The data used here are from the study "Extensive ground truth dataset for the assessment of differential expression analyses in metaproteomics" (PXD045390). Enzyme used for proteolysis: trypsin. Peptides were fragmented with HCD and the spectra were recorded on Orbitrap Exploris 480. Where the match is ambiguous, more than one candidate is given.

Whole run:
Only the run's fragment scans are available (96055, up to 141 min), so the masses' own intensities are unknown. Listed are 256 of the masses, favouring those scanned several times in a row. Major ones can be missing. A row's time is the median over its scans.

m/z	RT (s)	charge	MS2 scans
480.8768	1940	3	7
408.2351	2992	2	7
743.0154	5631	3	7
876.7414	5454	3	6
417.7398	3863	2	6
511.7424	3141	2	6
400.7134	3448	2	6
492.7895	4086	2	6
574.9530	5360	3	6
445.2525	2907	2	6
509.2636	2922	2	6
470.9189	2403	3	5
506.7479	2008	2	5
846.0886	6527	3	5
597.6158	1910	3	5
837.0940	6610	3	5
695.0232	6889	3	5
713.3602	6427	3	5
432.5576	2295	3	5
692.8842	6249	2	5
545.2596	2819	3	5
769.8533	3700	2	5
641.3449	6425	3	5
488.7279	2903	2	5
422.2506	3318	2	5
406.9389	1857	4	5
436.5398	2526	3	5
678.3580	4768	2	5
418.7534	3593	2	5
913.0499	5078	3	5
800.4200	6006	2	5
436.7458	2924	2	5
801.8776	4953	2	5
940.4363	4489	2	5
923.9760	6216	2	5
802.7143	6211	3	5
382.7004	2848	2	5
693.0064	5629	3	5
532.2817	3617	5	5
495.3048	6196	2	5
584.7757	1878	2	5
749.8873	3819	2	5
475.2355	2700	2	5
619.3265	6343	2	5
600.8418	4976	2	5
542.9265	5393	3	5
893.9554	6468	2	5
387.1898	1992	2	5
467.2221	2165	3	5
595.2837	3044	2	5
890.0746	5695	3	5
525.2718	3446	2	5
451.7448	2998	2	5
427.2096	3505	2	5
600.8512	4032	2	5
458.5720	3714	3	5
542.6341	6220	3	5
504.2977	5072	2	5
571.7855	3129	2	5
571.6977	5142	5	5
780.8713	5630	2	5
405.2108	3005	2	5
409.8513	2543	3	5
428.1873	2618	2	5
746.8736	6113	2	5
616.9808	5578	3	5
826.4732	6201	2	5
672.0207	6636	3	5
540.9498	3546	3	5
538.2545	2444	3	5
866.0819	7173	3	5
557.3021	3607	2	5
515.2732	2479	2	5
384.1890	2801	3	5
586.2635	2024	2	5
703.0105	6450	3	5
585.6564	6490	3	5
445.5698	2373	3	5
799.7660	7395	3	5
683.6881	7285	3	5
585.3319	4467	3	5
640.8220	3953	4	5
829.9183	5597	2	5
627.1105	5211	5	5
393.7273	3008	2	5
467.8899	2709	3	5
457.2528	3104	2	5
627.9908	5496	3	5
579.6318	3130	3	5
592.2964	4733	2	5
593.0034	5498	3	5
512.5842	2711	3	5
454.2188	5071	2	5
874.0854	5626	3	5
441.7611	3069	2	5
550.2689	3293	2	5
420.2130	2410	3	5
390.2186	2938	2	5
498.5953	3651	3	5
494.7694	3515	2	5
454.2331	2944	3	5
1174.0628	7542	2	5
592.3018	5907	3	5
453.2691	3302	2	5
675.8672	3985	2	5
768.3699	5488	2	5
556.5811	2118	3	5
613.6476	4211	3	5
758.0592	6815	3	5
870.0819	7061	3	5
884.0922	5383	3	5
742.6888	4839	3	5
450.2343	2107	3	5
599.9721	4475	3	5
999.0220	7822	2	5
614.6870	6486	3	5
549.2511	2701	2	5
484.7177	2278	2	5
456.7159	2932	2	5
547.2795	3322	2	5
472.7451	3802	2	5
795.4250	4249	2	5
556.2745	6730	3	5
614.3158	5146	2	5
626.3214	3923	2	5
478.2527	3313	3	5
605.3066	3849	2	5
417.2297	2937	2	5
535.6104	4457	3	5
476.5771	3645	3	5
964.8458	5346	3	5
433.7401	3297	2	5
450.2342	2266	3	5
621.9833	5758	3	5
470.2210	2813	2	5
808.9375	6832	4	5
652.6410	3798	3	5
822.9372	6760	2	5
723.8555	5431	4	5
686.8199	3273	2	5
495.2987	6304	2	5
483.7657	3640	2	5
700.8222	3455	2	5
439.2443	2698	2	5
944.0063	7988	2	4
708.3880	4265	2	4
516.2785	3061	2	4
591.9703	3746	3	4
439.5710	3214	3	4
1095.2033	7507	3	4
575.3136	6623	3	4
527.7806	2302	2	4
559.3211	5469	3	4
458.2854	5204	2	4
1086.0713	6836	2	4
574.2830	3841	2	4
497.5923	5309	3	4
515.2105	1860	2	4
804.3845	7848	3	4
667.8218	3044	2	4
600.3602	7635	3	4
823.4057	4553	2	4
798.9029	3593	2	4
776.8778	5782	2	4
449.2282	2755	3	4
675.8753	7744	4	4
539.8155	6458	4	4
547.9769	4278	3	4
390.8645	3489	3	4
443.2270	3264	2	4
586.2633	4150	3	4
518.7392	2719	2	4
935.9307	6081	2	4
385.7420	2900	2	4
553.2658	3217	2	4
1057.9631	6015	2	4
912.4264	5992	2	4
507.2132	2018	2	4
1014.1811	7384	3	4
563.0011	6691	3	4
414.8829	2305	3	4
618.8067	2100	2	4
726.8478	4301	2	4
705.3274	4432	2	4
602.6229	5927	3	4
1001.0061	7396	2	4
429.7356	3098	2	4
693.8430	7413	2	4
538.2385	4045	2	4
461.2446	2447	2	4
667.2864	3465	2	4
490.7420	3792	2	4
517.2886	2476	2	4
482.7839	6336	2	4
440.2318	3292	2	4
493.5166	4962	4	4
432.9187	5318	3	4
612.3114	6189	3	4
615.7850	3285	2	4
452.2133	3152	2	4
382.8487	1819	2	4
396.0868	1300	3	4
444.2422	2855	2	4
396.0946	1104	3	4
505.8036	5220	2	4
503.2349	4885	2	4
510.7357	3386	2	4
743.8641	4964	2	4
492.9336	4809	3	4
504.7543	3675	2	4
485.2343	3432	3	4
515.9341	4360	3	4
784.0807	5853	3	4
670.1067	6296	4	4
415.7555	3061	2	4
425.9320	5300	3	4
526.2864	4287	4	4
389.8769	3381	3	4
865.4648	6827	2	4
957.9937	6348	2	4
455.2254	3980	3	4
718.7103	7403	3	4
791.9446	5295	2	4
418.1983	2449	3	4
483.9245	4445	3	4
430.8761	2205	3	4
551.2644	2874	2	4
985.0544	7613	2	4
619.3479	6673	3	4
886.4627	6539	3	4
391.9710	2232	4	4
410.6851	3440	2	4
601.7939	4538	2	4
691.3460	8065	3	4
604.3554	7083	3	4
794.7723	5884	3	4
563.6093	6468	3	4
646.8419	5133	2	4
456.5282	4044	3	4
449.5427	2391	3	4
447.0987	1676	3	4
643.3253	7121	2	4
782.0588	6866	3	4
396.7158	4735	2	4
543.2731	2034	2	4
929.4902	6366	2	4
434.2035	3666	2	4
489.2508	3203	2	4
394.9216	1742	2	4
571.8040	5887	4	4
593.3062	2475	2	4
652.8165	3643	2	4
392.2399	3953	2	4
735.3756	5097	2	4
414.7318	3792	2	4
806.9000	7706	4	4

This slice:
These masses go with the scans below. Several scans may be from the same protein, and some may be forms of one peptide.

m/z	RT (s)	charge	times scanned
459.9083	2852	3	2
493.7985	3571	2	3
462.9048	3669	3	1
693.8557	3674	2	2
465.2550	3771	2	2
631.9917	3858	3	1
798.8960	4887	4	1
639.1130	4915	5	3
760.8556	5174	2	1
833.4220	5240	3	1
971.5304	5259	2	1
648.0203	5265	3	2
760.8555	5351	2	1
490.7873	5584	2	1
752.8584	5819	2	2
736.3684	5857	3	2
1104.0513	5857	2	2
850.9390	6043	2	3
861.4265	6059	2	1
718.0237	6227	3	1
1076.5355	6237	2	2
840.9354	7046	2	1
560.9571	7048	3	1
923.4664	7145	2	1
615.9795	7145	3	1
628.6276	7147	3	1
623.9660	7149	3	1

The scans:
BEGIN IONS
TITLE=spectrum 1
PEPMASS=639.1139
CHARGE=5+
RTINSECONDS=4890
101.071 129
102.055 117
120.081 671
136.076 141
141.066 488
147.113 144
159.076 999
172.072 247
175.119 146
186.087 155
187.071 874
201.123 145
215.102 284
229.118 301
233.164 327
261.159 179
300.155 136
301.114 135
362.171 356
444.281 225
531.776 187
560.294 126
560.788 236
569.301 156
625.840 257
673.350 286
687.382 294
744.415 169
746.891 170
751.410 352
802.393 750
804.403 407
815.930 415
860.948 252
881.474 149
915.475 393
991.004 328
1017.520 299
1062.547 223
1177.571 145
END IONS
Assignments: 175.119 = y1, 744.415 = y6, 881.474 = y7, 569.301 = y9 2+, 625.840 = y10 2+, 746.891 = y12 2+, 804.403 = y13 2+, 860.948 = y14 2+, 991.004 = y16 2+, 187.071 = b2, 300.155 = b3, 560.788 = y9-NH3 2+, 159.076 = a2, 186.087 = internal AN, 201.123 = internal ID-CO, 229.118 = internal ID, 301.114 = internal DAN, 101.071 = immonium Q, 102.055 = immonium E, 120.081 = immonium F, 136.076 = immonium Y
Proposed peptide: GEIDANAFQHQPYLDNQIQQHGYHIVR
Confidence: 90%
Source protein: Lipoprotein (pRL90303, Q1M8D9, Rhizobium johnstonii)
Probably mixed in: VDFLENDPVTK (2+, m/z 638.82): 147.113 = y1, 215.102 = b2, 362.171 = b3, 444.281 = y4, 673.350 = y6, 802.393 = y7, 915.475 = y8, 1062.547 = y9, 1177.571 = y10

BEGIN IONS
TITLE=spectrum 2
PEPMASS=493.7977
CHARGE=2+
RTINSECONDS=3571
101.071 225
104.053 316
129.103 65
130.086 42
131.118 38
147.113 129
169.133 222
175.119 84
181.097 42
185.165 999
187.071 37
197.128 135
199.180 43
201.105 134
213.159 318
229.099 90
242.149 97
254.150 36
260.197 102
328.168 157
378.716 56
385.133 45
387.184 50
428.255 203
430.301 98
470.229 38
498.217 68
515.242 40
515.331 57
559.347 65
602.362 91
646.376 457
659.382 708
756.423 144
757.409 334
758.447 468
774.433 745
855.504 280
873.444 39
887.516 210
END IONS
Assignments: 147.113 = y1, 260.197 = y2, 430.301 = y4, 559.347 = y5, 646.376 = y6, 774.433 = y7, 887.516 = y8, 213.159 = b2, 428.255 = b4, 129.103 = y1-H2O, 130.086 = y1-NH3, 756.423 = y7-H2O, 757.409 = y7-NH3, 378.716 = y7-H2O 2+, 185.165 = a2, 187.071 = internal EG, 242.149 = internal LQ, 387.184 = internal SEGL, 101.071 = immonium Q
Proposed peptide: VLQSEGLIK
Confidence: 99%
Source protein: Lipoprotein (pRL90303, Q1M8D9, Rhizobium johnstonii)

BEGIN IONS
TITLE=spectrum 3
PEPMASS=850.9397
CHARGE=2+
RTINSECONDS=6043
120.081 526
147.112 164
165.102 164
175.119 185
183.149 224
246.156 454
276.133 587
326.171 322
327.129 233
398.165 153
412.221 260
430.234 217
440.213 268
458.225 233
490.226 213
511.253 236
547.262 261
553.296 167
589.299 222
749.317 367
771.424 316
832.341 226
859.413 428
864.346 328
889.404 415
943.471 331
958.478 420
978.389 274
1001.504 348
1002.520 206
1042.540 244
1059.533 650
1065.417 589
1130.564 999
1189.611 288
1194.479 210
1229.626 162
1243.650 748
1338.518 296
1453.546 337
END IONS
Assignments: 147.112 = y1, 859.413 = y8, 958.478 = y9, 1059.533 = y10, 1130.564 = y11, 1243.650 = y12, 458.225 = b5, 327.129 = b4-H2O, 440.213 = b5-H2O, 553.296 = b6-H2O
Proposed peptide: EGTGILATVADVTDNPK
Confidence: 90%
Source protein: Lipoprotein (pRL90303, Q1M8D9, Rhizobium johnstonii)

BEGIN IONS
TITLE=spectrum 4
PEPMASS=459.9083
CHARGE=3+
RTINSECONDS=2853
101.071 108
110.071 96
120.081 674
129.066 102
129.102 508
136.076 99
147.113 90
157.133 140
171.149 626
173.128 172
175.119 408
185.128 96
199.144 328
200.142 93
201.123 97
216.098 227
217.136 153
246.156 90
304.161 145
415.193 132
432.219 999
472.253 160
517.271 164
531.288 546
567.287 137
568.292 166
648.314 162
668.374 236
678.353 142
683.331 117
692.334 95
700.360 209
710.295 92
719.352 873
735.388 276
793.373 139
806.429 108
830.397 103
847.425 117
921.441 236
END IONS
Assignments: 175.119 = y1, 304.161 = y2, 432.219 = y3, 531.288 = y4, 678.353 = y5, 921.441 = y7, 216.098 = b2, 700.360 = b6, 847.425 = b7, 415.193 = y3-NH3, 683.331 = b6-NH3, 830.397 = b7-NH3, 101.071 = immonium Q, 120.081 = immonium F
Proposed peptide: TNLKQDFVQER
Confidence: 99%
Source protein: Transmembrane protein (RL1568, Q1MIZ7, Rhizobium johnstonii)

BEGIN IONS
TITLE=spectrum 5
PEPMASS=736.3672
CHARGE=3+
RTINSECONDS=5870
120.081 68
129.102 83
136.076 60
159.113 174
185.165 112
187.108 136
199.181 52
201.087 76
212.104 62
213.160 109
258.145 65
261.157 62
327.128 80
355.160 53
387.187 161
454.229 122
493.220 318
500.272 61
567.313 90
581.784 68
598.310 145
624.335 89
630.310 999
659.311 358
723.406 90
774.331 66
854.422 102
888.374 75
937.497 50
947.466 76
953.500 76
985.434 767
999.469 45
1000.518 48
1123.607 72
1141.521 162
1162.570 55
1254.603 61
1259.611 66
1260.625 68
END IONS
Assignments: 659.311 = y6, 774.331 = y7, 888.374 = y8, 985.434 = y9, 493.220 = y9 2+, 1141.521 = y11, 1254.603 = y12, 187.108 = b2, 258.145 = b3, 387.187 = b4, 500.272 = b5, 854.422 = b9, 953.500 = b10, 1123.607 = b12, 159.113 = a2, 185.165 = internal VI-CO, 201.087 = internal AE, 212.104 = internal PN, 213.160 = internal VI, 327.128 = internal PND, 355.160 = internal PEGA, 454.229 = internal PEGAV, 567.313 = internal PEGAVI
Proposed peptide: SVAEIPEGAVIGVPNDPSNEGR
Confidence: 99%
Source protein: Lipoprotein (pRL90303, Q1M8D9, Rhizobium johnstonii)

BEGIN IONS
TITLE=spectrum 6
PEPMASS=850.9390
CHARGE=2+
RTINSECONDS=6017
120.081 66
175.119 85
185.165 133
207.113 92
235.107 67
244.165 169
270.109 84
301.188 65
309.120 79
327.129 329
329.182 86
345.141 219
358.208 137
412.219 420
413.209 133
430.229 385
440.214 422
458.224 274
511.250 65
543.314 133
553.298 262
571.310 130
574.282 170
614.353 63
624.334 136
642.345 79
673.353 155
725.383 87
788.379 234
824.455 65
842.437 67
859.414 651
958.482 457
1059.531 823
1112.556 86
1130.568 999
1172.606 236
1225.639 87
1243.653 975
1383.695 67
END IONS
The same precursor as scan 3 and at about the same time. The peaks in common include scan 3's b5, y8, y9, y10, y11 and y12.
Assignments: 244.165 = y2, 358.208 = y3, 574.282 = y5, 673.353 = y6, 788.379 = y7, 859.414 = y8, 958.482 = y9, 1059.531 = y10, 1130.568 = y11, 1243.653 = y12, 345.141 = b4, 458.224 = b5, 571.310 = b6, 642.345 = b7, 1112.556 = y11-H2O, 1225.639 = y12-H2O, 270.109 = b3-H2O, 327.129 = b4-H2O, 440.214 = b5-H2O, 553.298 = b6-H2O, 624.334 = b7-H2O, 725.383 = b8-H2O, 824.455 = b9-H2O, 430.229 = a5, 543.314 = a6, 614.353 = a7, 329.182 = internal GTGI
Proposed peptide: EGTGILATVADVTDNPK
Confidence: 99%
Source protein: Lipoprotein (pRL90303, Q1M8D9, Rhizobium johnstonii)

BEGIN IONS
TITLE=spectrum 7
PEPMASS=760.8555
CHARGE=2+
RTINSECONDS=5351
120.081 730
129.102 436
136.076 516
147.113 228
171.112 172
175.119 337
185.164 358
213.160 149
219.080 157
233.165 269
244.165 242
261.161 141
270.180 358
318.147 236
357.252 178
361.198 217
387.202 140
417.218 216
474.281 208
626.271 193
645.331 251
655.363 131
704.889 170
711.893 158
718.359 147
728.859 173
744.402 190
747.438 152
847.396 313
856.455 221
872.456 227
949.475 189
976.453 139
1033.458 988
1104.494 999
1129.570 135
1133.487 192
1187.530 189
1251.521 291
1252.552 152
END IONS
Assignments: 175.119 = y1, 361.198 = y2, 474.281 = y3, 718.359 = y5, 847.396 = y6, 976.453 = y7, 1033.458 = y8, 1104.494 = y9, 1251.521 = y10, 626.271 = y10 2+, 270.180 = b3, 417.218 = b4, 1187.530 = y10-CH4SO, 129.102 = a2, 728.859 = precursor-CH4SO 2+, 171.112 = internal GI, 219.080 = internal M[+15.9949]A, 318.147 = internal GIM[+15.9949]
Proposed peptide: VGIM[+15.9949]AGEEEDIWR
Confidence: 99%
Source protein: Lipoprotein (pRL90303, Q1M8D9, Rhizobium johnstonii)

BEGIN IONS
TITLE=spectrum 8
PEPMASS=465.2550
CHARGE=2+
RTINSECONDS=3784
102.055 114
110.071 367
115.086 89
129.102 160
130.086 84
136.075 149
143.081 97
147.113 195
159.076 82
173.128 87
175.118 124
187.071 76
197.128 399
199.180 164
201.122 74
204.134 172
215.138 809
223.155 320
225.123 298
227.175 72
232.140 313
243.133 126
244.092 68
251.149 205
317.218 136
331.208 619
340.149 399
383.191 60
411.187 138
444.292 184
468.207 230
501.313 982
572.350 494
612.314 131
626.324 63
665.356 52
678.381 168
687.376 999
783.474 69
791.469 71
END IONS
Assignments: 175.118 = y1, 232.140 = y2, 331.208 = y3, 444.292 = y4, 501.313 = y5, 572.350 = y6, 687.376 = y7, 243.133 = b2, 225.123 = b2-H2O, 340.149 = b3-H2O, 411.187 = b4-H2O, 468.207 = b5-H2O, 102.055 = a1, 215.138 = a2, 159.076 = internal DA-CO, 187.071 = internal DA, 244.092 = internal DAG
Proposed peptide: ELDAGIVGR
Confidence: 99%
Source protein: Lipoprotein (pRL90303, Q1M8D9, Rhizobium johnstonii)

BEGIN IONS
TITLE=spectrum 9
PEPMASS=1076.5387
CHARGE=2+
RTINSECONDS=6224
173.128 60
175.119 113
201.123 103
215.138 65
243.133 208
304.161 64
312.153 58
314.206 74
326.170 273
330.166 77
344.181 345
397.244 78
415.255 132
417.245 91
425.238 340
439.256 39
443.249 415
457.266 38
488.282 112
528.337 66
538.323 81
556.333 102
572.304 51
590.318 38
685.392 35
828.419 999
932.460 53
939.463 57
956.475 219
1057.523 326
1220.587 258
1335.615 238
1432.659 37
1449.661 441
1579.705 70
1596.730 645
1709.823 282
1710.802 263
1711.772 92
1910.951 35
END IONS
Assignments: 175.119 = y1, 304.161 = y2, 417.245 = y3, 488.282 = y4, 828.419 = y7, 956.475 = y8, 1057.523 = y9, 1220.587 = y10, 1335.615 = y11, 1449.661 = y12, 1596.730 = y13, 1709.823 = y14, 243.133 = b2, 344.181 = b3, 443.249 = b4, 556.333 = b5, 1579.705 = y13-NH3, 326.170 = b3-H2O, 425.238 = b4-H2O, 538.323 = b5-H2O, 685.392 = b6-H2O, 215.138 = a2, 415.255 = a4, 528.337 = a5, 173.128 = internal TV-CO, 201.123 = internal TV, 312.153 = internal ETV-H2O, 314.206 = internal TVI, 330.166 = internal ETV
Proposed peptide: IETVIFNDYTQPNEALER
Confidence: 90%
Source protein: Lipoprotein (pRL90303, Q1M8D9, Rhizobium johnstonii)

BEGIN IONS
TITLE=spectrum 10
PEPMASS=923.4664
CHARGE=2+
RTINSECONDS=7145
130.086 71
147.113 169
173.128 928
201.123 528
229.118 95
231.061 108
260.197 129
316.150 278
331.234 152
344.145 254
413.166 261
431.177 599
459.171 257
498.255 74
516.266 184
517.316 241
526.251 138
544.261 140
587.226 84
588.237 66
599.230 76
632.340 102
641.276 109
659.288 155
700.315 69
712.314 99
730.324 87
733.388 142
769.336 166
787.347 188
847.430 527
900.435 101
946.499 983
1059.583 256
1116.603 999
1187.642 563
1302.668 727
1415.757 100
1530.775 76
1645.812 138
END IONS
Assignments: 147.113 = y1, 260.197 = y2, 331.234 = y3, 517.316 = y4, 632.340 = y5, 733.388 = y6, 847.430 = y7, 946.499 = y8, 1059.583 = y9, 1116.603 = y10, 1187.642 = y11, 1302.668 = y12, 1415.757 = y13, 1530.775 = y14, 1645.812 = y15, 201.123 = b2, 316.150 = b3, 431.177 = b4, 544.261 = b5, 659.288 = b6, 730.324 = b7, 787.347 = b8, 900.435 = b9, 130.086 = y1-NH3, 413.166 = b4-H2O, 526.251 = b5-H2O, 641.276 = b6-H2O, 712.314 = b7-H2O, 769.336 = b8-H2O, 173.128 = a2, 516.266 = a5, 229.118 = internal ID, 231.061 = internal DD, 344.145 = internal IDD, 459.171 = internal DDLD
Proposed peptide: SIDDLDAGIVNTDWALK
Confidence: 99%
Source protein: Lipoprotein (pRL90303, Q1M8D9, Rhizobium johnstonii)

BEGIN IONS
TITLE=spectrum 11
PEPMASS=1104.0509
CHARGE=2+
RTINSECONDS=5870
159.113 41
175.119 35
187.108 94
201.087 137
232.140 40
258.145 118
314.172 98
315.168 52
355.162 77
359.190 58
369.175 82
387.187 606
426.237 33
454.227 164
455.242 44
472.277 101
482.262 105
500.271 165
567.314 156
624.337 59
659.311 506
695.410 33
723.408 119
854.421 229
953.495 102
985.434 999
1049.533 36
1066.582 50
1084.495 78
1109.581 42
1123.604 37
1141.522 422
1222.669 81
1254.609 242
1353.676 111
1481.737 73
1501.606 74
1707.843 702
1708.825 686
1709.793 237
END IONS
Same neutral mass as scan 5, at another charge and at about the same time. Recurring here: that scan's b5, b9, b10, b12, y6, y9, y11 and y12.
Assignments: 175.119 = y1, 232.140 = y2, 659.311 = y6, 985.434 = y9, 1084.495 = y10, 1141.522 = y11, 1254.609 = y12, 1353.676 = y13, 1481.737 = y15, 1707.843 = y17, 187.108 = b2, 258.145 = b3, 387.187 = b4, 500.271 = b5, 854.421 = b9, 953.495 = b10, 1066.582 = b11, 1123.604 = b12, 1222.669 = b13, 369.175 = b4-H2O, 482.262 = b5-H2O, 159.113 = a2, 359.190 = a4, 472.277 = a5, 201.087 = internal AE, 314.172 = internal AEI, 355.162 = internal PEGA, 454.227 = internal PEGAV, 567.314 = internal PEGAVI
Proposed peptide: SVAEIPEGAVIGVPNDPSNEGR
Confidence: 99%
Source protein: Lipoprotein (pRL90303, Q1M8D9, Rhizobium johnstonii)

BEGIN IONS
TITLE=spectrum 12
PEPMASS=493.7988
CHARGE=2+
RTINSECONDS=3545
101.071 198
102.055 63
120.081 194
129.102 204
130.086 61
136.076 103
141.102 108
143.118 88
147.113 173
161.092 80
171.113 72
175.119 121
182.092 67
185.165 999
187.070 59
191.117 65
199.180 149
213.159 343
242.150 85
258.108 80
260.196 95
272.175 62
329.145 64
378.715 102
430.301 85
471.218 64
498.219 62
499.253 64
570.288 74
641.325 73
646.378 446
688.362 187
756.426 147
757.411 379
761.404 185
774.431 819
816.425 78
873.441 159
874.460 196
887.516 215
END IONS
Same precursor as scan 2 and at about the same time. Shared peaks include scan 2's b2, y1, y2, y4, y6, y7 and y8.
Assignments: 147.113 = y1, 260.196 = y2, 430.301 = y4, 646.378 = y6, 774.431 = y7, 887.516 = y8, 213.159 = b2, 129.102 = y1-H2O, 130.086 = y1-NH3, 756.426 = y7-H2O, 757.411 = y7-NH3, 378.715 = y7-H2O 2+, 185.165 = a2, 143.118 = internal GL-CO, 171.113 = internal GL, 187.070 = internal EG, 242.150 = internal LQ, 101.071 = immonium Q, 102.055 = immonium E
Proposed peptide: VLQSEGLIK
Confidence: 99%
Source protein: Lipoprotein (pRL90303, Q1M8D9, Rhizobium johnstonii)

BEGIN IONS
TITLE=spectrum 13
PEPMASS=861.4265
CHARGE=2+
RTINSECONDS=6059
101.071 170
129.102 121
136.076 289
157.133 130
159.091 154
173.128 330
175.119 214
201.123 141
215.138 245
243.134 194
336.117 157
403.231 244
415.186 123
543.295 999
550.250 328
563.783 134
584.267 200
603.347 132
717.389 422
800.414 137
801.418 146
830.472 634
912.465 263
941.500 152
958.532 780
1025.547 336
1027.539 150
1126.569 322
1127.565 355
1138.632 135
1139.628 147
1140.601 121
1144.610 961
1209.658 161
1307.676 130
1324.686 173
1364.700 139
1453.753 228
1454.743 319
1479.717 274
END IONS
Assignments: 175.119 = y1, 403.231 = y3, 603.347 = y5, 717.389 = y6, 830.472 = y7, 958.532 = y8, 1144.610 = y9, 1307.676 = y10, 1364.700 = y11, 1479.717 = y12, 243.134 = b2, 415.186 = b4, 941.500 = y8-NH3, 215.138 = a2, 173.128 = internal TV-CO, 201.123 = internal TV, 336.117 = internal DGY, 101.071 = immonium Q, 136.076 = immonium Y, 159.091 = immonium W
Proposed peptide: LEDGYWQLNTVVER
Confidence: 99%
Source protein: Transmembrane protein (RL1568, Q1MIZ7, Rhizobium johnstonii)

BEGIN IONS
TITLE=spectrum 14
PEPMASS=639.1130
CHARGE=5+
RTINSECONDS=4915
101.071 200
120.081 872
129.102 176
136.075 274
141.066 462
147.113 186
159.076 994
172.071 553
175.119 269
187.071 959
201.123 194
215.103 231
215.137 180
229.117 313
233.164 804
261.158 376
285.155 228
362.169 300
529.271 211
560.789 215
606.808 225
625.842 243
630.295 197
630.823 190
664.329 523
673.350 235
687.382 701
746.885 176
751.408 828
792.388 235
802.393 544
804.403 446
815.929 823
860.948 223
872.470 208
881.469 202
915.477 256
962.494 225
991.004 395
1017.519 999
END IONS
The same precursor as scan 1 and at about the same time. The peaks in common include scan 1's b2, y1, y7, y10 2+, y12 2+, y13 2+, y14 2+ and y16 2+.
Assignments: 175.119 = y1, 687.382 = y5, 881.469 = y7, 625.842 = y10 2+, 746.885 = y12 2+, 804.403 = y13 2+, 860.948 = y14 2+, 991.004 = y16 2+, 187.071 = b2, 560.789 = y9-NH3 2+, 159.076 = a2, 101.071 = immonium Q, 120.081 = immonium F, 136.075 = immonium Y
Proposed peptide: GEIDANAFQHQPYLDNQIQQHGYHIVR
Confidence: 90%
Source protein: Lipoprotein (pRL90303, Q1M8D9, Rhizobium johnstonii)
Probably mixed in: VDFLENDPVTK (2+, m/z 638.82): 147.113 = y1, 215.103 = b2, 362.169 = b3, 673.350 = y6, 802.393 = y7, 915.477 = y8

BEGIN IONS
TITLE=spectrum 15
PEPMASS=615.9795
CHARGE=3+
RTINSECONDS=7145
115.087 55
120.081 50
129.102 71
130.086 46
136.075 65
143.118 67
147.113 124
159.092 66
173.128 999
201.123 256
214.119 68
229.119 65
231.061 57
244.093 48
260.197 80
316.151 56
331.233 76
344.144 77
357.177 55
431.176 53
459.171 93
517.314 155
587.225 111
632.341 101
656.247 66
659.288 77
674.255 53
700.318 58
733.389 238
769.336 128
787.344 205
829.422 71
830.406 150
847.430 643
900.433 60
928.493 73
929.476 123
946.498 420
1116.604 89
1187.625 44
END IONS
Same neutral mass as scan 10, at another charge and at about the same time. Shared peaks include that scan's y2, y3, y4, y5, y6, y7, y8 and y10.
Assignments: 147.113 = y1, 260.197 = y2, 331.233 = y3, 517.314 = y4, 632.341 = y5, 733.389 = y6, 847.430 = y7, 946.498 = y8, 1116.604 = y10, 201.123 = b2, 316.151 = b3, 431.176 = b4, 659.288 = b6, 787.344 = b8, 900.433 = b9, 129.102 = y1-H2O, 130.086 = y1-NH3, 829.422 = y7-H2O, 830.406 = y7-NH3, 928.493 = y8-H2O, 929.476 = y8-NH3, 769.336 = b8-H2O, 173.128 = a2, 214.119 = internal VN, 229.119 = internal ID, 231.061 = internal DD, 244.093 = internal DAG, 344.144 = internal IDD, 357.177 = internal LDAG, 459.171 = internal DDLD, 159.092 = immonium W
Proposed peptide: SIDDLDAGIVNTDWALK
Confidence: 99%
Source protein: Lipoprotein (pRL90303, Q1M8D9, Rhizobium johnstonii)

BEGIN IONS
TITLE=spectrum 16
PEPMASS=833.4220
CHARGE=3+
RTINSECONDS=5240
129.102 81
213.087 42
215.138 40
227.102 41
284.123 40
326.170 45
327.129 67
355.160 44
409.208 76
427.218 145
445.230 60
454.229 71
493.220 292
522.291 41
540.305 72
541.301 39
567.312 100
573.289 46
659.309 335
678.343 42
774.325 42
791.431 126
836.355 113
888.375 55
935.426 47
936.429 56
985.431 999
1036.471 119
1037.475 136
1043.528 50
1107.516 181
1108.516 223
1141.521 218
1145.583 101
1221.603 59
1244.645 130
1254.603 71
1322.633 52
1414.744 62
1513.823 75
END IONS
Compared with scan 11, the neutral mass is about 291.16 Da heavier. The peaks in common include scan 11's y6, y9, y11 and y12. Shifted by that mass: that scan's b4 to 678.343 (b6 here), b5 to 791.431 (b7 here), b9 to 1145.583 (b11 here), b10 to 1244.645 (b12 here), b12 to 1414.744 (b14 here).
Assignments: 659.309 = y6, 774.325 = y7, 888.375 = y8, 985.431 = y9, 493.220 = y9 2+, 1141.521 = y11, 1254.603 = y12, 678.343 = b6, 791.431 = b7, 1145.583 = b11, 573.289 = b11 2+, 1244.645 = b12, 1414.744 = b14, 1513.823 = b15, 213.087 = internal DP, 227.102 = internal PE, 284.123 = internal PEG, 327.129 = internal PND, 355.160 = internal PEGA, 454.229 = internal PEGAV, 567.312 = internal PEGAVI
Proposed peptide: YKSVAEIPEGAVIGVPNDPSNEGR
Confidence: 90%
Source protein: Lipoprotein (pRL90303, Q1M8D9, Rhizobium johnstonii)

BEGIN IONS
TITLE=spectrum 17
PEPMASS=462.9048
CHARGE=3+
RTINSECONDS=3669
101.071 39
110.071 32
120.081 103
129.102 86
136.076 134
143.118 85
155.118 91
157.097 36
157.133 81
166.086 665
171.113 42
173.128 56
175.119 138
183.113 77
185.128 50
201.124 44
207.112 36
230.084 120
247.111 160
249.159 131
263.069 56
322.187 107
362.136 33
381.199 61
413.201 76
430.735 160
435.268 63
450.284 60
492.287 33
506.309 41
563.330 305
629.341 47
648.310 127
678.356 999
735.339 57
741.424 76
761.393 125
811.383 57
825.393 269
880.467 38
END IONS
Assignments: 175.119 = y1, 735.339 = y6, 185.128 = b2, 157.133 = a2, 101.071 = immonium Q, 136.076 = immonium Y
Proposed peptide: IAQEPIADNPYR
Confidence: 90%
Source protein: Lipoprotein (pRL90303, Q1M8D9, Rhizobium johnstonii)
Probably mixed in: VM[+15.9949]DGALFR (2+, m/z 462.73): 247.111 = b2, 322.187 = y2, 362.136 = b3, 506.309 = y4, 563.330 = y5, 678.356 = y6, 825.393 = y7

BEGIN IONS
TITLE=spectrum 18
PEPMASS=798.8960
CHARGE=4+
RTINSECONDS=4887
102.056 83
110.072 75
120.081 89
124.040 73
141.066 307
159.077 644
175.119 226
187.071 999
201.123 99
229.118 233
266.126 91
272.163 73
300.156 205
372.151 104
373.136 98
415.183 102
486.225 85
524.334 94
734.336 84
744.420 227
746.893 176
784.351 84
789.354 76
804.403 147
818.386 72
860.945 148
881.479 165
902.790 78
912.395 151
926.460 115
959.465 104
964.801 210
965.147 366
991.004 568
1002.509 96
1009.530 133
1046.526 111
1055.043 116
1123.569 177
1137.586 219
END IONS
Assignments: 175.119 = y1, 524.334 = y4, 744.420 = y6, 881.479 = y7, 1009.530 = y8, 1137.586 = y9, 746.893 = y12 2+, 804.403 = y13 2+, 860.945 = y14 2+, 991.004 = y16 2+, 1055.043 = y17 2+, 1123.569 = y18 2+, 902.790 = y22 3+, 926.460 = y23 3+, 964.801 = y24 3+, 1002.509 = y25 3+, 187.071 = b2, 300.156 = b3, 415.183 = b4, 486.225 = b5, 1046.526 = y17-NH3 2+, 784.351 = b14-NH3 2+, 159.077 = a2, 272.163 = a3, 201.123 = internal ID-CO, 229.118 = internal ID, 266.126 = internal QH, 372.151 = internal DANA, 102.056 = immonium E, 110.072 = immonium H, 120.081 = immonium F
Proposed peptide: GEIDANAFQHQPYLDNQIQQHGYHIVR isolated at M+1
Confidence: 95%
Source protein: Lipoprotein (pRL90303, Q1M8D9, Rhizobium johnstonii)

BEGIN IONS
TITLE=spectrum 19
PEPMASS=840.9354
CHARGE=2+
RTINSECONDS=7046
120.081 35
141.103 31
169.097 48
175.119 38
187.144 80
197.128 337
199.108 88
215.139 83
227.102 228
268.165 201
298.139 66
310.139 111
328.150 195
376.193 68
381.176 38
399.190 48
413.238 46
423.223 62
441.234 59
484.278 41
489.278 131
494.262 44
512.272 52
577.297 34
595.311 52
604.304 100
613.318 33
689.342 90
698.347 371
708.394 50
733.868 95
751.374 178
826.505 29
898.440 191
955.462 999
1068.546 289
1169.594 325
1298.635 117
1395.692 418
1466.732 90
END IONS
Assignments: 175.119 = y1, 376.193 = y3, 489.278 = y4, 604.304 = y5, 751.374 = y6, 898.440 = y7, 955.462 = y8, 1068.546 = y9, 1169.594 = y10, 1298.635 = y11, 1395.692 = y12, 698.347 = y12 2+, 1466.732 = y13, 733.868 = y13 2+, 215.139 = b2, 512.272 = b5, 613.318 = b6, 689.342 = y12-H2O 2+, 197.128 = b2-H2O, 268.165 = b3-H2O, 494.262 = b5-H2O, 595.311 = b6-H2O, 708.394 = b7-H2O, 187.144 = a2, 484.278 = a5, 141.103 = internal AP-CO, 169.097 = internal AP, 199.108 = internal PE-CO, 227.102 = internal PE, 298.139 = internal APE, 310.139 = internal PET-H2O, 328.150 = internal PET, 399.190 = internal TAPE, 441.234 = internal PETI, 120.081 = immonium F
Proposed peptide: LTAPETIGFFDLSNR
Confidence: 99%
Source protein: Transmembrane protein (RL1568, Q1MIZ7, Rhizobium johnstonii)

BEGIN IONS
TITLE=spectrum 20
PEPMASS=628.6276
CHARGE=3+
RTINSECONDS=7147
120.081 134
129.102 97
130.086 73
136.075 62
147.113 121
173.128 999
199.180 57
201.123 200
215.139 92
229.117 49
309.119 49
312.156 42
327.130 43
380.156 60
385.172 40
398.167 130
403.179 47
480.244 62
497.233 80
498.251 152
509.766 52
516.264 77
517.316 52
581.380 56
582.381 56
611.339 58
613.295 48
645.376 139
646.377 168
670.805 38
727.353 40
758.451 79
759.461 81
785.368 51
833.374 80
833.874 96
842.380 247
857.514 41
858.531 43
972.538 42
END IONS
Assignments: 147.113 = y1, 517.316 = y4, 670.805 = y12 2+, 727.353 = y13 2+, 842.380 = y15 2+, 201.123 = b2, 129.102 = y1-H2O, 130.086 = y1-NH3, 833.374 = y15-H2O 2+, 833.874 = y15-NH3 2+, 173.128 = a2, 229.117 = internal ID
Proposed peptide: SIDDLDAGIVNTDWALK with a calcium ion in place of two protons (+37.947 Da) (unlocalised)
Confidence: 40%
Source protein: Lipoprotein (pRL90303, Q1M8D9, Rhizobium johnstonii), if the peptide is right

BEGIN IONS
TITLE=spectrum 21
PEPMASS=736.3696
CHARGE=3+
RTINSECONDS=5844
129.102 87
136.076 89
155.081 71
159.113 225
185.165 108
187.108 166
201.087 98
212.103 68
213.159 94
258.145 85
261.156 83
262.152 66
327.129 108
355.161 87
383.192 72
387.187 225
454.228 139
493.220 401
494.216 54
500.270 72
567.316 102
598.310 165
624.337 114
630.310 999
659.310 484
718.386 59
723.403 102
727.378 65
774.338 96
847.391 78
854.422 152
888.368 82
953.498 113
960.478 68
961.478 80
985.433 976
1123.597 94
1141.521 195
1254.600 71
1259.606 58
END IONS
The same neutral mass as scan 11, in a different charge state and at about the same time. Recurring here: scan 11's b5, b9, b10, b12, y6, y9, y11 and y12.
Assignments: 659.310 = y6, 774.338 = y7, 985.433 = y9, 493.220 = y9 2+, 1141.521 = y11, 1254.600 = y12, 187.108 = b2, 258.145 = b3, 387.187 = b4, 500.270 = b5, 854.422 = b9, 953.498 = b10, 1123.597 = b12, 159.113 = a2, 185.165 = internal VI-CO, 201.087 = internal AE, 212.103 = internal PN, 213.159 = internal VI, 327.129 = internal PND, 355.161 = internal PEGA, 454.228 = internal PEGAV, 567.316 = internal PEGAVI
Proposed peptide: SVAEIPEGAVIGVPNDPSNEGR
Confidence: 99%
Source protein: Lipoprotein (pRL90303, Q1M8D9, Rhizobium johnstonii)

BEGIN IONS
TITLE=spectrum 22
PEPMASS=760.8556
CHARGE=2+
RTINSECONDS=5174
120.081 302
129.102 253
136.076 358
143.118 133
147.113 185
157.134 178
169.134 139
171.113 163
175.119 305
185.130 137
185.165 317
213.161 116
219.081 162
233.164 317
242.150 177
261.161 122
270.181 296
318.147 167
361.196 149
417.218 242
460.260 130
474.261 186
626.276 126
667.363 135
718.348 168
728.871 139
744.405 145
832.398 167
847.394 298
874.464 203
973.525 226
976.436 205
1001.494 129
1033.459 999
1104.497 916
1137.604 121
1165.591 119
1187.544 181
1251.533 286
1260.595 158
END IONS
Same precursor as scan 7, but 3 min earlier. Shared peaks include scan 7's y2, y5, y6, y7, y8, y9, y10 and y10 2+.
Assignments: 175.119 = y1, 361.196 = y2, 718.348 = y5, 847.394 = y6, 976.436 = y7, 1033.459 = y8, 1104.497 = y9, 1251.533 = y10, 626.276 = y10 2+, 270.181 = b3, 417.218 = b4, 129.102 = a2, 143.118 = internal GI-CO, 171.113 = internal GI, 219.081 = internal M[+15.9949]A, 318.147 = internal GIM[+15.9949]
Proposed peptide: VGIM[+15.9949]AGEEEDIWR
Confidence: 99%
Source protein: Lipoprotein (pRL90303, Q1M8D9, Rhizobium johnstonii)

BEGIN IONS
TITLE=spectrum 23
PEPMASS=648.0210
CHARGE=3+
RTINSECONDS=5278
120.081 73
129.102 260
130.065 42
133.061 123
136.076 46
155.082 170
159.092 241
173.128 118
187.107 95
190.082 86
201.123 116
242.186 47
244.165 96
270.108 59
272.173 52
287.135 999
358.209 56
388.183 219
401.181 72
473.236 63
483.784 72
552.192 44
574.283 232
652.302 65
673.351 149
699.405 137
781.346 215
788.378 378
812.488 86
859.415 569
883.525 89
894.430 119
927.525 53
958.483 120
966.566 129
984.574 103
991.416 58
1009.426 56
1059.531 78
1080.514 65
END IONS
Compared with scan 3, this peptide measures about 241.18 Da heavier. Shared peaks include scan 3's y8, y9 and y10. Shifted by that mass: scan 3's b5 to 699.405 (b7 here).
Assignments: 244.165 = y2, 358.209 = y3, 473.236 = y4, 574.283 = y5, 673.351 = y6, 788.378 = y7, 859.415 = y8, 958.483 = y9, 1059.531 = y10, 242.186 = b2, 699.405 = b7, 812.488 = b8, 883.525 = b9, 984.574 = b10, 129.102 = y1-H2O, 966.566 = b10-H2O, 483.784 = b10-H2O 2+, 173.128 = internal TV-CO, 201.123 = internal TV
Proposed peptide: LKEGTGILATVADVTDNPK
Confidence: 99%
Source protein: Lipoprotein (pRL90303, Q1M8D9, Rhizobium johnstonii)
Probably mixed in: DVWIEAYNER (2+, m/z 647.81): 401.181 = b3, 652.302 = y5, 781.346 = y6, 894.430 = y7, 1080.514 = y8

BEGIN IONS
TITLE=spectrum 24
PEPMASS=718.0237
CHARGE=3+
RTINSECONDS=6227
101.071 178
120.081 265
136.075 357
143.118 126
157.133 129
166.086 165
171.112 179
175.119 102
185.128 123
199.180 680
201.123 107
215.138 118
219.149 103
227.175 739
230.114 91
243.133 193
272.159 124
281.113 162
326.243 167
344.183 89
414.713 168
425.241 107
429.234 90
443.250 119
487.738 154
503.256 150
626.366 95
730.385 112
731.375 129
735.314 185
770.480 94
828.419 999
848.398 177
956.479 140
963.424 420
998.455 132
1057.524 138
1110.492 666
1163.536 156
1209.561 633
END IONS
Same neutral mass as scan 9, in a different charge state and at about the same time. The peaks in common include that scan's b2, b3, b4, y1, y7, y8 and y9.
Assignments: 175.119 = y1, 731.375 = y6, 828.419 = y7, 414.713 = y7 2+, 956.479 = y8, 1057.524 = y9, 243.133 = b2, 344.183 = b3, 443.250 = b4, 425.241 = b4-H2O, 215.138 = a2, 101.071 = immonium Q, 120.081 = immonium F, 136.075 = immonium Y
Proposed peptide: IETVIFNDYTQPNEALER
Confidence: 90%
Source protein: Lipoprotein (pRL90303, Q1M8D9, Rhizobium johnstonii)
Probably mixed in: LIVFDIDEDTGAK (2+, m/z 718.37): 227.175 = b2, 326.243 = b3, 735.314 = y7, 848.398 = y8, 963.424 = y9, 1110.492 = y10, 1209.561 = y11

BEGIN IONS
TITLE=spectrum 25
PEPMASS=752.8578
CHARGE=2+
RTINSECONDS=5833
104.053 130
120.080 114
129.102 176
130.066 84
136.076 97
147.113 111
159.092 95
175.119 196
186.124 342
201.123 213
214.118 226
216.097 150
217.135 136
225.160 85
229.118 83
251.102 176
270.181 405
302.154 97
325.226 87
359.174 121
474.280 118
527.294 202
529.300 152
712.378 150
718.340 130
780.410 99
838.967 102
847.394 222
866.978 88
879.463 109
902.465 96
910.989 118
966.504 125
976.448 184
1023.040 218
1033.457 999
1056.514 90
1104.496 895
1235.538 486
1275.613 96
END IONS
Compared with scan 7, this peptide measures about 16.00 Da lighter. The peaks in common include scan 7's b3, y1, y3, y6, y8 and y9. Shifted by that mass: that scan's y10 to 1235.538.
Assignments: 175.119 = y1, 474.280 = y3, 847.394 = y6, 1033.457 = y8, 1104.496 = y9, 1235.538 = y10, 270.181 = b3, 129.102 = a2, 201.123 = internal DI-CO, 229.118 = internal DI, 302.154 = internal GIM, 104.053 = immonium M, 159.092 = immonium W
Proposed peptide: VGIMAGEEEDIWR
Confidence: 99%
Source protein: Lipoprotein (pRL90303, Q1M8D9, Rhizobium johnstonii)

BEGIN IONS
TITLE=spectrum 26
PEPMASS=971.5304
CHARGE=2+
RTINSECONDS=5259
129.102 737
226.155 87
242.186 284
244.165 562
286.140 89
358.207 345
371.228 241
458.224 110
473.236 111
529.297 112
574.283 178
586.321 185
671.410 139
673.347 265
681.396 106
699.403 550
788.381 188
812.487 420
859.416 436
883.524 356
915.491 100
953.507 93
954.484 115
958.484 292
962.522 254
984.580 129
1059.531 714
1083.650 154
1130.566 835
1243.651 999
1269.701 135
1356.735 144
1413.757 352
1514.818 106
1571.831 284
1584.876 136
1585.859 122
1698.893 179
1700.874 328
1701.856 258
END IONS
Same neutral mass as scan 23, at another charge and at about the same time. Shared peaks include scan 23's y3, y4, y5, y6, y7, y8, y9 and y10.
Assignments: 244.165 = y2, 358.207 = y3, 473.236 = y4, 574.283 = y5, 673.347 = y6, 788.381 = y7, 859.416 = y8, 958.484 = y9, 1059.531 = y10, 1130.566 = y11, 1243.651 = y12, 1356.735 = y13, 1413.757 = y14, 1514.818 = y15, 1571.831 = y16, 1700.874 = y17, 242.186 = b2, 371.228 = b3, 529.297 = b5, 586.321 = b6, 699.403 = b7, 812.487 = b8, 883.524 = b9, 984.580 = b10, 1083.650 = b11, 1269.701 = b13, 1698.893 = b17, 129.102 = y1-H2O, 226.155 = y2-H2O, 681.396 = b7-H2O, 671.410 = a7, 962.522 = precursor-H2O 2+, 286.140 = internal VAD
Proposed peptide: LKEGTGILATVADVTDNPK
Confidence: 99%
Source protein: Lipoprotein (pRL90303, Q1M8D9, Rhizobium johnstonii)

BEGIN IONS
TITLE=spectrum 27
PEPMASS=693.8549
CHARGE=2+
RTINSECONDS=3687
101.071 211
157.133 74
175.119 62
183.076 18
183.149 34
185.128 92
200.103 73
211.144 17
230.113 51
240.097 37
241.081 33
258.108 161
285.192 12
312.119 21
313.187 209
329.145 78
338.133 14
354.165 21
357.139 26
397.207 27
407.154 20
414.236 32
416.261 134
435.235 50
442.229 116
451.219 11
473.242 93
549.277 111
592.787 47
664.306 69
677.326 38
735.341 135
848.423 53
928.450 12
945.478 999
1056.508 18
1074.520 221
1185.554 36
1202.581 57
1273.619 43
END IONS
Same neutral mass as scan 17, in a different charge state and at about the same time. The peaks in common include that scan's b2, y1 and y6.
Assignments: 175.119 = y1, 435.235 = y3, 549.277 = y4, 664.306 = y5, 735.341 = y6, 848.423 = y7, 945.478 = y8, 473.242 = y8 2+, 1074.520 = y9, 1202.581 = y10, 1273.619 = y11, 185.128 = b2, 313.187 = b3, 442.229 = b4, 928.450 = y8-NH3, 1056.508 = y9-H2O, 1185.554 = y10-NH3, 592.787 = y10-H2O 2+, 157.133 = a2, 285.192 = a3, 414.236 = a4, 183.149 = internal PI-CO, 200.103 = internal AQ, 211.144 = internal PI, 230.113 = internal QE-CO, 240.097 = internal QE-H2O, 258.108 = internal QE, 329.145 = internal AQE, 397.207 = internal PIAD, 101.071 = immonium Q
Proposed peptide: IAQEPIADNPYR
Confidence: 99%
Source protein: Lipoprotein (pRL90303, Q1M8D9, Rhizobium johnstonii)

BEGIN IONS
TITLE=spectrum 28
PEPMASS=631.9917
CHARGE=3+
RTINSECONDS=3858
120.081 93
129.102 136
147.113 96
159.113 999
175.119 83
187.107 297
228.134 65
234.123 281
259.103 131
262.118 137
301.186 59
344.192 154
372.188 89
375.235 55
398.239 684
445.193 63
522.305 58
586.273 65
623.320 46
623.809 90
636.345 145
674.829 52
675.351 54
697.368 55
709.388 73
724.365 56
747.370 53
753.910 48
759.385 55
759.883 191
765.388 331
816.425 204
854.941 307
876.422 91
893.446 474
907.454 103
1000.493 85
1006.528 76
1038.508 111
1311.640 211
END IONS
Assignments: 147.113 = y1, 747.370 = y6, 674.829 = y11 2+, 724.365 = y12 2+, 759.883 = y13 2+, 816.425 = y14 2+, 262.118 = b2, 129.102 = y1-H2O, 1000.493 = b9-H2O, 234.123 = a2, 120.081 = immonium F
Proposed peptide: NFIAVKDDN[+0.9840]KDAEWVK isolated at M+1
Confidence: 45%
Could also be: NFIAVKDDNKDAEWVK isolated at M+2 40%
Source protein: Lipoprotein (pRL90303, Q1M8D9, Rhizobium johnstonii), if the peptide is right

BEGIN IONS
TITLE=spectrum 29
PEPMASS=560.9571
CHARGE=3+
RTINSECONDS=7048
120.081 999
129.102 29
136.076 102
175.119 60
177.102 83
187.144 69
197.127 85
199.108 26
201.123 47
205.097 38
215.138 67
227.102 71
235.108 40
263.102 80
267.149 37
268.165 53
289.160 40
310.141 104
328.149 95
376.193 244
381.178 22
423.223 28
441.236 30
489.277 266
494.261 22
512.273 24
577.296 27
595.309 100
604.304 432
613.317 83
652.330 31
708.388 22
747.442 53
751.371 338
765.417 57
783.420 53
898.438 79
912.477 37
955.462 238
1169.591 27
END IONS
The same neutral mass as scan 19, at another charge and at about the same time. Recurring here: scan 19's y1, y3, y4, y5, y6, y7, y8 and y10.
Assignments: 175.119 = y1, 289.160 = y2, 376.193 = y3, 489.277 = y4, 604.304 = y5, 751.371 = y6, 898.438 = y7, 955.462 = y8, 1169.591 = y10, 215.138 = b2, 512.273 = b5, 613.317 = b6, 783.420 = b8, 197.127 = b2-H2O, 268.165 = b3-H2O, 494.261 = b5-H2O, 595.309 = b6-H2O, 708.388 = b7-H2O, 765.417 = b8-H2O, 912.477 = b9-H2O, 187.144 = a2, 177.102 = internal GF-CO, 199.108 = internal PE-CO, 201.123 = internal LS, 205.097 = internal GF, 227.102 = internal PE, 235.108 = internal FD-CO, 263.102 = internal FD, 310.141 = internal PET-H2O, 328.149 = internal PET, 441.236 = internal PETI, 120.081 = immonium F
Proposed peptide: LTAPETIGFFDLSNR
Confidence: 99%
Source protein: Transmembrane protein (RL1568, Q1MIZ7, Rhizobium johnstonii)

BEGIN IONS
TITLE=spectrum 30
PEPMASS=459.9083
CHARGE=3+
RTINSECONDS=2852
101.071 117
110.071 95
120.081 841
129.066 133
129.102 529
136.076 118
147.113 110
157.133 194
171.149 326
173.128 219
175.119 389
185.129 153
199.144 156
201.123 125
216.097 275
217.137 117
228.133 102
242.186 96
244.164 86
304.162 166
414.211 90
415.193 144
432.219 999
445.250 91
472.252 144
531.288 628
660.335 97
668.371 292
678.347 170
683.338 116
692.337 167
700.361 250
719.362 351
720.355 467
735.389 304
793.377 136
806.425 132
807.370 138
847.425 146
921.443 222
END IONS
The same precursor as scan 4 and at about the same time. Shared peaks include that scan's b6, b7, y1, y2, y3, y4, y5 and y7.
Assignments: 175.119 = y1, 304.162 = y2, 432.219 = y3, 531.288 = y4, 678.347 = y5, 793.377 = y6, 921.443 = y7, 216.097 = b2, 700.361 = b6, 847.425 = b7, 414.211 = y3-H2O, 415.193 = y3-NH3, 660.335 = y5-H2O, 683.338 = b6-NH3, 228.133 = internal NL, 242.186 = internal LK, 101.071 = immonium Q, 120.081 = immonium F
Proposed peptide: TNLKQDFVQER
Confidence: 99%
Source protein: Transmembrane protein (RL1568, Q1MIZ7, Rhizobium johnstonii)

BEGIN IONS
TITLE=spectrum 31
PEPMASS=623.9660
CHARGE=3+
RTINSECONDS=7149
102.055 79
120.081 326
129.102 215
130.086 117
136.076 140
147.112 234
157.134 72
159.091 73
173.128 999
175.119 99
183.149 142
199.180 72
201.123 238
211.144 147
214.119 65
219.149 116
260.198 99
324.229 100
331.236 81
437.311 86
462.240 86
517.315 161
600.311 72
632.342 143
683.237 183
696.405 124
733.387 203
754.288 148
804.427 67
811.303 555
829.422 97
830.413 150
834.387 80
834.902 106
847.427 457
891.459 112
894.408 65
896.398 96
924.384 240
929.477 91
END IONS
Against scan 10, this peptide measures about 23.96 Da heavier. The peaks in common include scan 10's b2, y1, y2, y3, y4, y5, y6 and y7. Moved by the same mass: scan 10's b6 to 683.237, b7 to 754.288, b8 to 811.303, b9 to 924.384.
Assignments: 147.112 = y1, 260.198 = y2, 331.236 = y3, 517.315 = y4, 632.342 = y5, 733.387 = y6, 847.427 = y7, 201.123 = b2, 683.237 = b6, 754.288 = b7, 811.303 = b8, 924.384 = b9, 129.102 = y1-H2O, 130.086 = y1-NH3, 829.422 = y7-H2O, 830.413 = y7-NH3, 929.477 = y8-NH3, 173.128 = a2, 896.398 = a9, 214.119 = internal VN, 159.091 = immonium W
Proposed peptide: SIDDLDAGIVNTDWALK plus an aluminium ion in place of three protons (+23.958 Da), site not determined
Confidence: 90%
Source protein: Lipoprotein (pRL90303, Q1M8D9, Rhizobium johnstonii)

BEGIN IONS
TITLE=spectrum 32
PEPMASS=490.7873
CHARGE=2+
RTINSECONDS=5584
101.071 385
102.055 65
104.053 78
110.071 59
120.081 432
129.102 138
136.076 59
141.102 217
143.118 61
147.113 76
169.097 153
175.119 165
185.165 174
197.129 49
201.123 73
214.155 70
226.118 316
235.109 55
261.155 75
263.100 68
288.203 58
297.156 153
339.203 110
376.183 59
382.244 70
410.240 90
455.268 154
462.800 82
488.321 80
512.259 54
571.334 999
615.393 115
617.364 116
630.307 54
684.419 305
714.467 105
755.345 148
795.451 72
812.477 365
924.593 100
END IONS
Assignments: 175.119 = y1, 288.203 = y2, 571.334 = y4, 684.419 = y5, 812.477 = y6, 455.268 = y7 2+, 169.097 = b2, 297.156 = b3, 410.240 = b4, 795.451 = y6-NH3, 141.102 = a2, 382.244 = a4, 226.118 = internal PQ, 339.203 = internal PQI, 101.071 = immonium Q
Proposed peptide: APQIPWLR
Confidence: 99%
Source protein: Transmembrane protein (RL1568, Q1MIZ7, Rhizobium johnstonii)

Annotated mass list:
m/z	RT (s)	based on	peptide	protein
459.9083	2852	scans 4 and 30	TNLKQDFVQER	Transmembrane protein (Q1MIZ7)
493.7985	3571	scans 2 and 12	VLQSEGLIK	Lipoprotein (Q1M8D9)
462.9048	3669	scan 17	IAQEPIADNPYR	Lipoprotein (Q1M8D9)
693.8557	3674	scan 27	IAQEPIADNPYR	Lipoprotein (Q1M8D9)
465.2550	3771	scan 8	ELDAGIVGR	Lipoprotein (Q1M8D9)
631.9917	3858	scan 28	NFIAVKDDN[+0.9840]KDAEWVK isolated at M+1 (only a guess)	Lipoprotein (Q1M8D9), if the peptide is right
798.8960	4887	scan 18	GEIDANAFQHQPYLDNQIQQHGYHIVR isolated at M+1	Lipoprotein (Q1M8D9)
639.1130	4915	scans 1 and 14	GEIDANAFQHQPYLDNQIQQHGYHIVR	Lipoprotein (Q1M8D9)
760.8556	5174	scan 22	VGIM[+15.9949]AGEEEDIWR	Lipoprotein (Q1M8D9)
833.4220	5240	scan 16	YKSVAEIPEGAVIGVPNDPSNEGR	Lipoprotein (Q1M8D9)
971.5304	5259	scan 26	LKEGTGILATVADVTDNPK	Lipoprotein (Q1M8D9)
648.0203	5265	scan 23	LKEGTGILATVADVTDNPK	Lipoprotein (Q1M8D9)
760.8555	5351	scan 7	VGIM[+15.9949]AGEEEDIWR	Lipoprotein (Q1M8D9)
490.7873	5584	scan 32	APQIPWLR	Transmembrane protein (Q1MIZ7)
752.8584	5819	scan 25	VGIMAGEEEDIWR	Lipoprotein (Q1M8D9)
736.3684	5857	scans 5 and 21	SVAEIPEGAVIGVPNDPSNEGR	Lipoprotein (Q1M8D9)
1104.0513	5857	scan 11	SVAEIPEGAVIGVPNDPSNEGR	Lipoprotein (Q1M8D9)
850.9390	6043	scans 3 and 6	EGTGILATVADVTDNPK	Lipoprotein (Q1M8D9)
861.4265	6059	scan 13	LEDGYWQLNTVVER	Transmembrane protein (Q1MIZ7)
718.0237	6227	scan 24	IETVIFNDYTQPNEALER	Lipoprotein (Q1M8D9)
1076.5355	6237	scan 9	IETVIFNDYTQPNEALER	Lipoprotein (Q1M8D9)
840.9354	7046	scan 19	LTAPETIGFFDLSNR	Transmembrane protein (Q1MIZ7)
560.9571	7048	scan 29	LTAPETIGFFDLSNR	Transmembrane protein (Q1MIZ7)
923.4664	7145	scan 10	SIDDLDAGIVNTDWALK	Lipoprotein (Q1M8D9)
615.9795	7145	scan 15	SIDDLDAGIVNTDWALK	Lipoprotein (Q1M8D9)
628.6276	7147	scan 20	SIDDLDAGIVNTDWALK + a calcium ion in place of two protons (+37.947 Da) (site open) (only a guess)	Lipoprotein (Q1M8D9), if the peptide is right
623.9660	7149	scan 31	SIDDLDAGIVNTDWALK, carrying an aluminium ion in place of three protons (+23.958 Da) at an undetermined site	Lipoprotein (Q1M8D9)

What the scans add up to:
- Scans 1, 2, 3, 5, 6, 7, 8, 9, 10, 11, 12, 14, 15, 16, 17, 18, 21, 22, 23, 24, 25, 26, 27 and 31: 11 peptides of Lipoprotein (pRL90303, Q1M8D9, Rhizobium johnstonii). These scans cover residues 46-58, 71-115, 131-154, 158-185, 191-216 and 225-236 of its 279 residues. Scans 20 and 28 may belong here too.
- Scans 4, 13, 19, 29, 30 and 32: 4 peptides of Transmembrane protein (RL1568, Q1MIZ7, Rhizobium johnstonii). These scans cover residues 149-156, 203-216 and 232-257 of its 362 residues.